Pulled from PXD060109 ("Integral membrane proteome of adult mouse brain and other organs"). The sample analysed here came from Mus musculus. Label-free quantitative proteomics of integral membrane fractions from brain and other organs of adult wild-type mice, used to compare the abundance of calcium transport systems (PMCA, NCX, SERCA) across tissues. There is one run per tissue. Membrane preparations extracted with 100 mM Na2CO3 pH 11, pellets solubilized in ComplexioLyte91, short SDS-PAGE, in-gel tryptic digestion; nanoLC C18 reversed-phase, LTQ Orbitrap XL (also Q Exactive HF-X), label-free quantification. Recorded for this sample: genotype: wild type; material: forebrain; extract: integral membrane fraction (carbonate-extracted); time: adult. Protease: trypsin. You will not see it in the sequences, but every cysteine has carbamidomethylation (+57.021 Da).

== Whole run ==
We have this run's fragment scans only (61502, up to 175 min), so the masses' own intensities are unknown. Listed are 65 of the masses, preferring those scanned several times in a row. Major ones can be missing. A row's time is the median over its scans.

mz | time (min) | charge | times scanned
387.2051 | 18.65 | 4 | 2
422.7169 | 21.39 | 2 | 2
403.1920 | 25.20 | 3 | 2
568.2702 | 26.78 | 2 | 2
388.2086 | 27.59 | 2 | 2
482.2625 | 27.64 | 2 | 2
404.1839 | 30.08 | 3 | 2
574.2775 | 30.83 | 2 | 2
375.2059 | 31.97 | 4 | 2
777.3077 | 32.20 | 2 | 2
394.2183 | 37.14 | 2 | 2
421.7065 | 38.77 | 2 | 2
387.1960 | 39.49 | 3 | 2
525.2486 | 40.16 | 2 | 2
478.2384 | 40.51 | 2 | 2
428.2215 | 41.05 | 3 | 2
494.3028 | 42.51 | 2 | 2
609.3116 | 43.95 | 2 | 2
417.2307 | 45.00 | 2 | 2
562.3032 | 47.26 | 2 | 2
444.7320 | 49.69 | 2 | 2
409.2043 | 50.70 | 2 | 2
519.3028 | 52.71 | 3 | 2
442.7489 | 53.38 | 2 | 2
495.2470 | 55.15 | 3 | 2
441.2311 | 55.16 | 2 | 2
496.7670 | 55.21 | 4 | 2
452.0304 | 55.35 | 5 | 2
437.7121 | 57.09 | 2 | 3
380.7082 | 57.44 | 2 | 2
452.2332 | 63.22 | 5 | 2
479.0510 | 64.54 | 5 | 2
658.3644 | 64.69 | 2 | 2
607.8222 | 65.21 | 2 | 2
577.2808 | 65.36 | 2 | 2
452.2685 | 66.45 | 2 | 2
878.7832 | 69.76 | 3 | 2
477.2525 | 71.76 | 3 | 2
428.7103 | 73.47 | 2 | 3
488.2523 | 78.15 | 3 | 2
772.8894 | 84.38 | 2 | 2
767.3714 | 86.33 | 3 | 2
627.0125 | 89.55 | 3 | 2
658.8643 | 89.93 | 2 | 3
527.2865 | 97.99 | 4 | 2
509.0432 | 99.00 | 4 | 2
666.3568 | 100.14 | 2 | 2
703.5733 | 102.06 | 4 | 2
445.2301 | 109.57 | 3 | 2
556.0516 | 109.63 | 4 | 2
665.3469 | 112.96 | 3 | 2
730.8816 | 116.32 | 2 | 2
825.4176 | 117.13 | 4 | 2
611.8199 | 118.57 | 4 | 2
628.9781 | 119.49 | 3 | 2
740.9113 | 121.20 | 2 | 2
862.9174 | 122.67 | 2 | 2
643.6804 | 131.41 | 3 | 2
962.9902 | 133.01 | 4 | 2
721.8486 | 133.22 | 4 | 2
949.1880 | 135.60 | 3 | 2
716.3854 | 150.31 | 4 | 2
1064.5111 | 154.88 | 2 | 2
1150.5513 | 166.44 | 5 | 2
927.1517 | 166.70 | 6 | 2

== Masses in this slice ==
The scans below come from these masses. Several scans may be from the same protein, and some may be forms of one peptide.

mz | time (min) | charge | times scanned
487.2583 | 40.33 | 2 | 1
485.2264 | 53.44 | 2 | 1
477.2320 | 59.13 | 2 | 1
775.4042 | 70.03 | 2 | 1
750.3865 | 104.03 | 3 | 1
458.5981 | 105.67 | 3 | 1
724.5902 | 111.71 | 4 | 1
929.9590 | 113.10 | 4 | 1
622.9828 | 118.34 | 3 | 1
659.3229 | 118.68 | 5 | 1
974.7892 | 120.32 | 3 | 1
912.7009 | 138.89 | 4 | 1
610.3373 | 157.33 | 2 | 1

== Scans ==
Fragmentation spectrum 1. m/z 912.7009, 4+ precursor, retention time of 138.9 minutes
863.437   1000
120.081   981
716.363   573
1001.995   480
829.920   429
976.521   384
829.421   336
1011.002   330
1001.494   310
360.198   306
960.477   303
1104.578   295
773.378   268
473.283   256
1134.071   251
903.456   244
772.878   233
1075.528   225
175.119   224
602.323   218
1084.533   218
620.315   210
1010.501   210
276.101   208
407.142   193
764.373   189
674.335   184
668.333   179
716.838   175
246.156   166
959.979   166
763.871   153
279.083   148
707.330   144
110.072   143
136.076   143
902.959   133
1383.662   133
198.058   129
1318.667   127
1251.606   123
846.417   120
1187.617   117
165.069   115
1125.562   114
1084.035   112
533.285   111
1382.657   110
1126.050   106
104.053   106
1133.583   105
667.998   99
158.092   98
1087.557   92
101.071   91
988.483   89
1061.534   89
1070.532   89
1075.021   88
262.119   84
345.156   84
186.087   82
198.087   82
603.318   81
Assignments: 175.119 is y1; 246.156 is y2; 360.198 is y3; 473.283 is y4; 602.323 is y5; 716.363 is y6; 863.437 is y7; 976.521 is y8; 1104.578 is y9; 1251.606 is y10; 1382.657 is y11; 186.087 is b2; 533.285 is b5; 620.315 is b6; 772.878 is b14²⁺; 829.421 is b15²⁺; 902.959 is b16²⁺; 959.979 is b17²⁺; 1010.501 is b18²⁺; 1084.035 is b19²⁺; 846.417 is y7-NH3; 1087.557 is y9-NH3; 1187.617 is y10-CH4SO; 707.330 is b13-H2O²⁺; 763.871 is b14-H2O²⁺; 764.373 is b14-NH3²⁺; 1001.494 is b18-H2O²⁺; 1001.995 is b18-NH3²⁺; 1075.021 is b19-H2O²⁺; 1075.528 is b19-NH3²⁺; 158.092 is a2; 262.119 is internal FN; 276.101 is internal M[Oxidation]Q; 279.083 is internal MM[Oxidation]; 407.142 is internal MM[Oxidation]Q; 101.071 is immonium Q; 104.053 is immonium M; 110.072 is immonium H; 120.081 is immonium F; 136.076 is immonium Y; 773.378 is b14²⁺ 13C; 829.920 is b15²⁺ 13C; 903.456 is b16²⁺ 13C; 960.477 is b17²⁺ 13C; 1011.002 is b18²⁺ 13C; 1084.533 is b19²⁺ 13C; 1383.662 is y11 13C
Interpretation: NAPLHSPPSEHYTIIFNTFVMM[Oxidation]QLFNEINAR
Chance of being right: 0.80
Also possible: NAPLHSPPSEHYTIIFNTFVM[Oxidation]MQLFNEINAR (0.15)
Protein: Plasma membrane calcium-transporting ATPase 2 (Atp2b2, Q9R0K7)

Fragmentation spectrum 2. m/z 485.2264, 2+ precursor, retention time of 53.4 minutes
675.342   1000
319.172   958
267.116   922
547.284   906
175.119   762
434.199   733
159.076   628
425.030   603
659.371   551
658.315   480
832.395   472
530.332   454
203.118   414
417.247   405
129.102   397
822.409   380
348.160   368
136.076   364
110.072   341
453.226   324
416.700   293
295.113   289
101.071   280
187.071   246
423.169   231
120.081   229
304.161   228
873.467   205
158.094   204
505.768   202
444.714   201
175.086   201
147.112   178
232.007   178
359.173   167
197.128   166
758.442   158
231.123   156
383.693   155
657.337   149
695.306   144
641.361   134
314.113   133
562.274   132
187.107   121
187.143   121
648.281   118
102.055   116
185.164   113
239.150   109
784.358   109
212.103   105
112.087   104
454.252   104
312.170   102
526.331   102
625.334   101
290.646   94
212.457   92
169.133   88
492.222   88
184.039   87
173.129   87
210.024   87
Assignments: 175.119 is y1; 319.172 is y3; 434.199 is y4; 547.284 is y5; 675.342 is y6; 822.409 is y7; 295.113 is b2; 423.169 is b3; 158.094 is y1-NH3; 657.337 is y6-H2O; 658.315 is y6-NH3; 359.173 is b3-CH4SO; 267.116 is a2; 453.226 is prec-CH4SO²⁺; 101.071 is immonium Q; 112.087 is immonium R-NH3; 120.081 is immonium F
Interpretation: M[Oxidation]FQIDSGR
Chance of being right: 0.99
Protein: Plasma membrane calcium-transporting ATPase 2 (Atp2b2, Q9R0K7)

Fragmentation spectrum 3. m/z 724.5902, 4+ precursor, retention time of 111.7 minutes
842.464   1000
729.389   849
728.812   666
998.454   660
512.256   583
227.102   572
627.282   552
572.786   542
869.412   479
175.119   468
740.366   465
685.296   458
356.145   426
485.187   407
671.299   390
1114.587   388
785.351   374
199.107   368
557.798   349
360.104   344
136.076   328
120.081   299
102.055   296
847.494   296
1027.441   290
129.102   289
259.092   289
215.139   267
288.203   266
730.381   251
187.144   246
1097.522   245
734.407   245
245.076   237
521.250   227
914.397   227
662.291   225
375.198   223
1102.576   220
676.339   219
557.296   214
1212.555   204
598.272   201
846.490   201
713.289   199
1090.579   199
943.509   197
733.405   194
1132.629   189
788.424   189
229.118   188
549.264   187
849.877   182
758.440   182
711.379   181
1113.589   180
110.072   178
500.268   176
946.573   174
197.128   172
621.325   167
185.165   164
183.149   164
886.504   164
Assignments: 175.119 is y1; 375.198 is y3; 512.256 is y4; 627.282 is y5; 740.366 is y6; 869.412 is y7; 998.454 is y8; 1097.522 is y9; 549.264 is y9²⁺; 1212.555 is y10; 671.299 is y11²⁺; 728.812 is y12²⁺; 785.351 is y13²⁺; 849.877 is y14²⁺; 914.397 is y15²⁺; 1027.441 is y17²⁺; 685.296 is y17³⁺; 215.139 is b2; 842.464 is b7; 598.272 is y10-NH3²⁺; 662.291 is y11-H2O²⁺; 197.128 is b2-H2O; 187.144 is a2; 199.107 is internal PE-CO; 227.102 is internal PE; 229.118 is internal LN[Deamidated]; 245.076 is internal N[Deamidated]E; 259.092 is internal EE; 356.145 is internal PEE; 360.104 is internal N[Deamidated]ED; 485.187 is internal PEEE; 500.268 is internal KEEI; 102.055 is immonium E; 110.072 is immonium H
Interpretation: LTQKEEIPEEELN[Deamidated]EDVEEIDHAER
Chance of being right: 0.99
Protein: Plasma membrane calcium-transporting ATPase 2 (Atp2b2, Q9R0K7)

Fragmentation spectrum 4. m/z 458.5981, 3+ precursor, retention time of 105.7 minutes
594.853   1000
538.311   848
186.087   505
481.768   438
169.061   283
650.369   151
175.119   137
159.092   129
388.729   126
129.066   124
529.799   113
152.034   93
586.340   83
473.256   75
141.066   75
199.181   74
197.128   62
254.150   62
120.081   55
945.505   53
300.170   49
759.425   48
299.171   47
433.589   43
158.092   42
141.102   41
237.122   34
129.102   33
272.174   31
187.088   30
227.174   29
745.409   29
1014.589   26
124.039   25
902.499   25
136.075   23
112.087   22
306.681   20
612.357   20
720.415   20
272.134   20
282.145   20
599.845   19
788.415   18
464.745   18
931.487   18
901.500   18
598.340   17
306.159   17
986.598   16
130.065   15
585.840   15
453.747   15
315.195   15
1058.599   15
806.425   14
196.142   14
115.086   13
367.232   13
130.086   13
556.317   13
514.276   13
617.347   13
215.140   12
Assignments: 175.119 is y1; 315.195 is y5²⁺; 388.729 is y6²⁺; 481.768 is y7²⁺; 538.311 is y8²⁺; 594.853 is y9²⁺; 186.087 is b2; 299.171 is b3; 598.340 is b5; 745.409 is b6; 272.134 is y2-NH3; 612.357 is y5-NH3; 306.681 is y5-NH3²⁺; 759.425 is y6-NH3; 945.505 is y7-NH3; 473.256 is y7-NH3²⁺; 529.799 is y8-NH3²⁺; 586.340 is y9-NH3²⁺; 650.369 is y10-NH3²⁺; 169.061 is b2-NH3; 282.145 is b3-NH3; 158.092 is a2; 199.181 is internal IL-CO; 227.174 is internal IL; 272.174 is internal LW-CO; 300.170 is internal LW; 112.087 is immonium R-NH3; 120.081 is immonium F; 159.092 is immonium W
Interpretation: GQILWFR[Methyl]GLNR
Chance of being right: 0.80
Protein: Plasma membrane calcium-transporting ATPase 2 (Atp2b2, Q9R0K7) (or a close relative), if the peptide is right

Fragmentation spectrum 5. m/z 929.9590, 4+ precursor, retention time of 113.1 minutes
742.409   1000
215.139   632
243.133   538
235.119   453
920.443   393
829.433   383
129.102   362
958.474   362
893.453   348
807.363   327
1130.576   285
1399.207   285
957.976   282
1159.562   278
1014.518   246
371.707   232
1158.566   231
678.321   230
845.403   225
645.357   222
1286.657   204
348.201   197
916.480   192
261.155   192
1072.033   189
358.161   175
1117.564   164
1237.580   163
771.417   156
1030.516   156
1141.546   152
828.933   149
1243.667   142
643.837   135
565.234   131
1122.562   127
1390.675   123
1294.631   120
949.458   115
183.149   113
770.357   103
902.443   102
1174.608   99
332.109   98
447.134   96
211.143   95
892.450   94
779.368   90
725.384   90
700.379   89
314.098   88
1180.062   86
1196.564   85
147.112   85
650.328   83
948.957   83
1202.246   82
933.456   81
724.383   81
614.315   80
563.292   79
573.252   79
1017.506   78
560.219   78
Assignments: 147.112 is y1; 261.155 is y2; 645.357 is y6; 742.409 is y7; 371.707 is y7²⁺; 829.433 is y8; 916.480 is y9; 1030.516 is y10; 1158.566 is y11; 1286.657 is y12; 643.837 is y12²⁺; 700.379 is y13²⁺; 771.417 is y15²⁺; 828.933 is y16²⁺; 893.453 is y17²⁺; 957.976 is y18²⁺; 1014.518 is y19²⁺; 1072.033 is y20²⁺; 1122.562 is y21²⁺; 1180.062 is y22²⁺; 1237.580 is y23²⁺; 1399.207 is y26²⁺; 243.133 is b2; 358.161 is b3; 573.252 is b5; 807.363 is b7; 920.443 is b8; 1017.506 is b9; 1130.576 is b10; 1243.667 is b11; 845.403 is b15²⁺; 129.102 is y1-H2O; 725.384 is y7-NH3; 1141.546 is y11-NH3; 948.957 is y18-H2O²⁺; 949.458 is y18-NH3²⁺; 1390.675 is y26-NH3²⁺; 902.443 is b8-H2O; 779.368 is b14-NH3²⁺; 215.139 is a2; 892.450 is a8; 183.149 is internal IP-CO; 211.143 is internal IP; 235.119 is internal PH; 314.098 is internal EDS-H2O; 332.109 is internal EDS; 348.201 is internal PHI; 447.134 is internal DDTD; 958.474 is y18²⁺ 13C; 1159.562 is y11 13C
Interpretation: IEDSQPHIPLIDDTDLEEDAALKQNSSPPSSLNK
Chance of being right: 0.99
Protein: Plasma membrane calcium-transporting ATPase 2 (Atp2b2, Q9R0K7)

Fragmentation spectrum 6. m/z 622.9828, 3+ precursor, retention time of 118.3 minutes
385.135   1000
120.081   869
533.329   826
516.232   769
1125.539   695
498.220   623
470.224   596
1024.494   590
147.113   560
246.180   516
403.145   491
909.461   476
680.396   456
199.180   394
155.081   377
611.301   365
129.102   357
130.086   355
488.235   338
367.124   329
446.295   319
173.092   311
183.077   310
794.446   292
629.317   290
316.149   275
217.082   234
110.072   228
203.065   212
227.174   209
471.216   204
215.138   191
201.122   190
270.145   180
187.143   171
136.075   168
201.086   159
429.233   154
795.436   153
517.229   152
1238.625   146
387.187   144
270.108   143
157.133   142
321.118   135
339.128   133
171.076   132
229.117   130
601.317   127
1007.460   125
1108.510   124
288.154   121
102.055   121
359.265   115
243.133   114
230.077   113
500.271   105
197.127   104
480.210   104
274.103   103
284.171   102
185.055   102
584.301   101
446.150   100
Assignments: 147.113 is y1; 246.180 is y2; 359.265 is y3; 446.295 is y4; 533.329 is y5; 680.396 is y6; 794.446 is y7; 909.461 is y8; 1024.494 is y9; 1125.539 is y10; 1238.625 is y11; 201.086 is b2; 403.145 is b4; 516.232 is b5; 629.317 is b6; 129.102 is y1-H2O; 130.086 is y1-NH3; 215.138 is y4-NH3²⁺; 1007.460 is y9-NH3; 1108.510 is y10-NH3; 183.077 is b2-H2O; 270.108 is b3-H2O; 385.135 is b4-H2O; 498.220 is b5-H2O; 611.301 is b6-H2O; 102.055 is a1; 173.092 is a2; 488.235 is a5; 601.317 is a6; 185.055 is internal SD-H2O; 199.180 is internal II-CO; 201.122 is internal SI; 203.065 is internal SD; 217.082 is internal TD; 227.174 is internal II; 229.117 is internal DI; 230.077 is internal DN; 270.145 is internal SSI-H2O; 274.103 is internal ASD; 288.154 is internal SSI; 316.149 is internal SDI; 387.187 is internal ASDI; 429.233 is internal SDII; 446.150 is internal TDDN; 120.081 is immonium F
Interpretation: EASDIILTDDNFSSIVK
Chance of being right: 0.99
Protein: Plasma membrane calcium-transporting ATPase 2 (Atp2b2, Q9R0K7)

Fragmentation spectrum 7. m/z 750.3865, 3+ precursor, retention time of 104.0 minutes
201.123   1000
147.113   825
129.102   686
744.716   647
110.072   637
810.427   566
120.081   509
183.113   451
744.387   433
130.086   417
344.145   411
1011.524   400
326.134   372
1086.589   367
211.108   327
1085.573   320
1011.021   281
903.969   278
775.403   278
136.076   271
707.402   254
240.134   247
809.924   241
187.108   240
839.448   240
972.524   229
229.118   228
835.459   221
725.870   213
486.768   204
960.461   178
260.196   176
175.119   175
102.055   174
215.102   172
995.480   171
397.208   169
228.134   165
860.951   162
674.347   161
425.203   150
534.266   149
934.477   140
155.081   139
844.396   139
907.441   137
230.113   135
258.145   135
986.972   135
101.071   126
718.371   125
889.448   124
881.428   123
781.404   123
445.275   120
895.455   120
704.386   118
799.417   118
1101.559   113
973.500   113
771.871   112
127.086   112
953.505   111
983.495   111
Assignments: 147.113 is y1; 260.196 is y2; 445.275 is y4; 707.402 is y6; 835.459 is y7; 972.524 is y8; 486.768 is y8²⁺; 1101.559 is y9; 725.870 is y12²⁺; 775.403 is y13²⁺; 839.448 is y14²⁺; 903.969 is y15²⁺; 953.505 is y16²⁺; 1011.021 is y17²⁺; 674.347 is y17³⁺; 229.118 is b2; 344.145 is b3; 799.417 is b7; 771.871 is b13²⁺; 995.480 is b17²⁺; 129.102 is y1-H2O; 130.086 is y1-NH3; 895.455 is y15-NH3²⁺; 211.108 is b2-H2O; 326.134 is b3-H2O; 425.203 is b4-H2O; 781.404 is b7-H2O; 983.495 is b9-H2O; 844.396 is b14-H2O²⁺; 986.972 is b17-NH3²⁺; 102.055 is a1; 201.123 is a2; 744.387 is prec-H2O³⁺; 744.716 is prec-NH3³⁺; 187.108 is internal VD-CO; 215.102 is internal VD; 240.134 is internal EK-H2O; 258.145 is internal EK; 101.071 is immonium Q; 110.072 is immonium H; 120.081 is immonium F; 136.076 is immonium Y; 1011.524 is y17²⁺ 13C
Interpretation: EVDVEKVTTFEHQYVNAIK
Chance of being right: 0.99
Protein: Guanine nucleotide-binding protein subunit alpha-11 (Gna11, P21278)

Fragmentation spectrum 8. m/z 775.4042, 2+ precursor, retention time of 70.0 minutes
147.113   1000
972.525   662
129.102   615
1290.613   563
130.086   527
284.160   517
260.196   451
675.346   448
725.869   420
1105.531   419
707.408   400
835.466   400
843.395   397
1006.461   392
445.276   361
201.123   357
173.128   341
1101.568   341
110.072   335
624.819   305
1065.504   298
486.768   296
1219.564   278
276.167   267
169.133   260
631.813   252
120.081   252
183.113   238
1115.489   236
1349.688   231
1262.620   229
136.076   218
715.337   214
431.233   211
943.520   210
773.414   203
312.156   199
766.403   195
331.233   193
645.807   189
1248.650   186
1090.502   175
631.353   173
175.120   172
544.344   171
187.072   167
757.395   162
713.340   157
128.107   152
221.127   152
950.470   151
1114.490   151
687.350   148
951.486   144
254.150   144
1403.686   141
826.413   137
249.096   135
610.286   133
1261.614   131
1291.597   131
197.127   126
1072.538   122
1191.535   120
Relative to scan 7, the neutral mass is about 699.34 Da lighter. Shared peaks include scan 7's y2, y4, y6, y7, y8, y8²⁺, y9 and y12²⁺. Moved by the same mass, divided by the ion's charge: scan 7's b17²⁺ to 645.807 (b11²⁺ here).
Assignments: 147.113 is y1; 260.196 is y2; 331.233 is y3; 445.276 is y4; 544.344 is y5; 707.408 is y6; 835.466 is y7; 972.525 is y8; 486.768 is y8²⁺; 1101.568 is y9; 624.819 is y10²⁺; 1349.688 is y11; 675.346 is y11²⁺; 725.869 is y12²⁺; 201.123 is b2; 715.337 is b6; 843.395 is b7; 1006.461 is b8; 1105.531 is b9; 1219.564 is b10; 610.286 is b10²⁺; 1290.613 is b11; 645.807 is b11²⁺; 1403.686 is b12; 129.102 is y1-H2O; 130.086 is y1-NH3; 183.113 is b2-H2O; 284.160 is b3-H2O; 173.128 is a2; 687.350 is a6; 1262.620 is a11; 766.403 is prec-H2O²⁺; 110.072 is immonium H; 120.081 is immonium F; 136.076 is immonium Y
Interpretation: VTTFEHQYVNAIK
Chance of being right: 0.99
Protein: Guanine nucleotide-binding protein subunit alpha-11 (Gna11, P21278)

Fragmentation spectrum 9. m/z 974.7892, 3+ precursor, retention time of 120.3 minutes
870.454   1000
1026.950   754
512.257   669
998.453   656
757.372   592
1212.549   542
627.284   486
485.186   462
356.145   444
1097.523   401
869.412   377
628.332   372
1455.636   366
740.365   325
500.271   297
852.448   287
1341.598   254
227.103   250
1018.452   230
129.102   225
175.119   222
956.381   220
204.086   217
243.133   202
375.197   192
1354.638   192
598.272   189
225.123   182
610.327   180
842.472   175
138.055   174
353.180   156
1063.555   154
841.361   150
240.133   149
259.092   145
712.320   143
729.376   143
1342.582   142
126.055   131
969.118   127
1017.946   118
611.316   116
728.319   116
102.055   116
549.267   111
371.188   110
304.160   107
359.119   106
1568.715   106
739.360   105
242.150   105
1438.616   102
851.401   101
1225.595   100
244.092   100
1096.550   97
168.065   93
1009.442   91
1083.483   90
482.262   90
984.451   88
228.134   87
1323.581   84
Relative to scan 3, this peptide measures about 27.01 Da heavier. Shared peaks include that scan's y4, y5, y6, y7, y8, y9, y9²⁺ and y10.
Assignments: 175.119 is y1; 304.160 is y2; 375.197 is y3; 512.257 is y4; 627.284 is y5; 740.365 is y6; 869.412 is y7; 998.453 is y8; 1097.523 is y9; 549.267 is y9²⁺; 1212.549 is y10; 1341.598 is y11; 1455.636 is y12; 728.319 is y12²⁺; 1568.715 is y13; 1026.950 is y17²⁺; 1083.483 is y18²⁺; 243.133 is b2; 371.188 is b3; 628.332 is b5; 757.372 is b6; 870.454 is b7; 1096.550 is b9; 1225.595 is b10; 1354.638 is b11; 851.401 is y7-H2O; 598.272 is y10-NH3²⁺; 1323.581 is y11-H2O; 1438.616 is y12-NH3; 1017.946 is y17-H2O²⁺; 225.123 is b2-H2O; 353.180 is b3-H2O; 482.262 is b4-NH3; 610.327 is b5-H2O; 739.360 is b6-H2O; 852.448 is b7-H2O; 729.376 is a6; 969.118 is prec-NH3³⁺; 227.103 is internal PE; 228.134 is internal LN; 244.092 is internal NE; 259.092 is internal EE; 356.145 is internal PEE; 359.119 is internal NED; 485.186 is internal PEEE; 500.271 is internal KEEI; 102.055 is immonium E; 1018.452 is y17-H2O²⁺ 13C
Interpretation: [Formyl]-LTQKEEIPEEELNEDVEEIDHAER
Chance of being right: 0.90
Protein: Plasma membrane calcium-transporting ATPase 2 (Atp2b2, Q9R0K7)

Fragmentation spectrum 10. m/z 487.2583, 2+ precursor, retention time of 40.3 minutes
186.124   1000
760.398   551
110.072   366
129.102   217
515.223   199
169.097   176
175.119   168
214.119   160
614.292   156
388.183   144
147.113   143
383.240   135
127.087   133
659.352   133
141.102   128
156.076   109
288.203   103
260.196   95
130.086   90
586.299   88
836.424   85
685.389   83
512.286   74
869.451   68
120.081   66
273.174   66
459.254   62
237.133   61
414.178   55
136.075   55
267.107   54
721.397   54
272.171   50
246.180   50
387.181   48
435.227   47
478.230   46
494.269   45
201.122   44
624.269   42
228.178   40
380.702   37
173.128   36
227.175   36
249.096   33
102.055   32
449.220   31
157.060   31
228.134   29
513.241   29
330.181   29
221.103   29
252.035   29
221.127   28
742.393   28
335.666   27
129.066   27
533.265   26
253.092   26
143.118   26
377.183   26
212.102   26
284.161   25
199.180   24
Assignments: 147.113 is y1; 246.180 is y2; 383.240 is y3; 512.286 is y4; 659.352 is y5; 330.181 is y5²⁺; 760.398 is y6; 380.702 is y6²⁺; 214.119 is b2; 129.102 is y1-H2O; 130.086 is y1-NH3; 494.269 is y4-H2O; 742.393 is y6-H2O; 186.124 is a2; 173.128 is internal VT-CO; 201.122 is internal VT; 237.133 is internal HV; 249.096 is internal EH-H2O; 267.107 is internal EH; 414.178 is internal FEH; 515.223 is internal TFEH; 102.055 is immonium E; 110.072 is immonium H; 120.081 is immonium F
Interpretation: NVTFEHVK
Chance of being right: 0.99
Protein: ATP-dependent zinc metalloprotease YME1L1 (Yme1l1, O88967)

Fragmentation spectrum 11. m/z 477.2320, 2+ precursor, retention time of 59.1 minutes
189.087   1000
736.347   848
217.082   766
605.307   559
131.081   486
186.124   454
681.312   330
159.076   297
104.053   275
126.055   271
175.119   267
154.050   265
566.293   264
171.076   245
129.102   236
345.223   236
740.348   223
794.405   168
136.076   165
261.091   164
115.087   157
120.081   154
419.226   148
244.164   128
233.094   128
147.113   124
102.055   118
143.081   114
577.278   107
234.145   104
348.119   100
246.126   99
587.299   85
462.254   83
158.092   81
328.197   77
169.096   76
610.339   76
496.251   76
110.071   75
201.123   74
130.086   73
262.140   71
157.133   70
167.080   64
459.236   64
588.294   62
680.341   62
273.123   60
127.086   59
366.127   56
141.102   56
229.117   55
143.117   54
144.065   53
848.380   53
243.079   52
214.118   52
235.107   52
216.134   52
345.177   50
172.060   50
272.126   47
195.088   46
Assignments: 147.113 is y1; 234.145 is y2; 462.254 is y4; 577.278 is y5; 740.348 is y6; 214.118 is b2; 129.102 is y1-H2O; 130.086 is y1-NH3; 216.134 is y2-H2O; 186.124 is a2; 136.076 is immonium Y
Interpretation: NVYDS[Formyl]ISK
Chance of being right: 0.35
Protein: Plasma membrane calcium-transporting ATPase 2 (Atp2b2, Q9R0K7) (or a close relative), if the peptide is right

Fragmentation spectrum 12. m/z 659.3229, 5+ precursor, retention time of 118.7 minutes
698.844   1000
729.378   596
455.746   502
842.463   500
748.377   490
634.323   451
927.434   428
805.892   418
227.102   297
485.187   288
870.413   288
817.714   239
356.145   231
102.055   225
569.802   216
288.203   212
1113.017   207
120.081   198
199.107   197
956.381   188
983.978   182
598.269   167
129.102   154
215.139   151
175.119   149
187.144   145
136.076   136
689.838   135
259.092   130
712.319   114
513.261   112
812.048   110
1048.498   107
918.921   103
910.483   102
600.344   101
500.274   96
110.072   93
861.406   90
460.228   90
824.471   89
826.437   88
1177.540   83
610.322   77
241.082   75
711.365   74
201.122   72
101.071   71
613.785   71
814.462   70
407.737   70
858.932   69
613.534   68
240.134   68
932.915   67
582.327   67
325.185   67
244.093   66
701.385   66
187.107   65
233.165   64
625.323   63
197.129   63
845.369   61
Compared with scan 3, the neutral mass is about 397.25 Da heavier. The peaks in common include that scan's b2, b7 and y1. Moved by the same mass, divided by the ion's charge: scan 3's y12²⁺ to 927.434 (y15²⁺ here), y13²⁺ to 983.978 (y16²⁺ here), y14²⁺ to 1048.498 (y17²⁺ here), y15²⁺ to 1113.017 (y18²⁺ here), y17³⁺ to 817.714 (y20³⁺ here).
Assignments: 175.119 is y1; 288.203 is y2; 910.483 is y7; 455.746 is y7²⁺; 513.261 is y8²⁺; 569.802 is y9²⁺; 634.323 is y10²⁺; 698.844 is y11²⁺; 748.377 is y12²⁺; 805.892 is y13²⁺; 870.413 is y14²⁺; 927.434 is y15²⁺; 983.978 is y16²⁺; 1048.498 is y17²⁺; 1113.017 is y18²⁺; 1177.540 is y19²⁺; 817.714 is y20³⁺; 215.139 is b2; 729.378 is b6; 842.463 is b7; 625.323 is y10-H2O²⁺; 689.838 is y11-H2O²⁺; 861.406 is y14-H2O²⁺; 918.921 is y15-NH3²⁺; 197.129 is b2-H2O; 325.185 is b3-H2O; 582.327 is b5-H2O; 711.365 is b6-H2O; 187.144 is a2; 701.385 is a6; 814.462 is a7; 199.107 is internal PE-CO; 227.102 is internal PE; 241.082 is internal EE-H2O; 244.093 is internal NE; 259.092 is internal EE; 356.145 is internal PEE; 485.187 is internal PEEE; 500.274 is internal KEEI; 598.269 is internal PEEEL; 712.319 is internal PEEELN; 101.071 is immonium Q; 102.055 is immonium E; 110.072 is immonium H
Interpretation: LTQKEEIPEEELNEDVEEIDHAERELR
Chance of being right: 0.99
Protein: Plasma membrane calcium-transporting ATPase 2 (Atp2b2, Q9R0K7)

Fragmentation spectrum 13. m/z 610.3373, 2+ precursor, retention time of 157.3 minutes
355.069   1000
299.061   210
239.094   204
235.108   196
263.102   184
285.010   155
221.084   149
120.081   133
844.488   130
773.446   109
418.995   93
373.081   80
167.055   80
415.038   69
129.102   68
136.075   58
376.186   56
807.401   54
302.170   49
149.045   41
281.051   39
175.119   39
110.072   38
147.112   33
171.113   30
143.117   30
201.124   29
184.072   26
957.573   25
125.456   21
Assignments: no ion series assigned
Interpretation: not identified

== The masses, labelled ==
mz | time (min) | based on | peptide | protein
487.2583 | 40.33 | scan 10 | NVTFEHVK | Yme1l1
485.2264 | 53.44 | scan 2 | M[Oxidation]FQIDSGR | Atp2b2
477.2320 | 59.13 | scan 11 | NVYDS[Formyl]ISK (only a guess) | Atp2b2 (or a close relative), if the peptide is right
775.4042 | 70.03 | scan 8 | VTTFEHQYVNAIK | Gna11
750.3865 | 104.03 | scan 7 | EVDVEKVTTFEHQYVNAIK | Gna11
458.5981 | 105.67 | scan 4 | GQILWFR[Methyl]GLNR (uncertain) | Atp2b2 (or a close relative), if the peptide is right
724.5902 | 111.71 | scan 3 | LTQKEEIPEEELN[Deamidated]EDVEEIDHAER | Atp2b2
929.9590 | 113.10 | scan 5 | IEDSQPHIPLIDDTDLEEDAALKQNSSPPSSLNK | Atp2b2
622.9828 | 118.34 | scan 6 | EASDIILTDDNFSSIVK | Atp2b2
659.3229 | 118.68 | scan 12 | LTQKEEIPEEELNEDVEEIDHAERELR | Atp2b2
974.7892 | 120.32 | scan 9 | [Formyl]-LTQKEEIPEEELNEDVEEIDHAER | Atp2b2
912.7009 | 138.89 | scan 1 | NAPLHSPPSEHYTIIFNTFVMM[Oxidation]QLFNEINAR (site uncertain) | Atp2b2
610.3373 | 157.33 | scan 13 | unassigned | -

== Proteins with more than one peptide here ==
- Scans 1, 2, 3, 5, 6, 9 and 12: 6 peptides of Plasma membrane calcium-transporting ATPase 2 (Atp2b2, Q9R0K7). These scans cover residues 802-818, 931-969, 1053-1079 and 1130-1163 of its 1198 residues. Scans 4 and 11 may belong here too.
- Scans 7 and 8: 2 peptides of Guanine nucleotide-binding protein subunit alpha-11 (Gna11, P21278). These scans cover residues 115-133 of its 359 residues.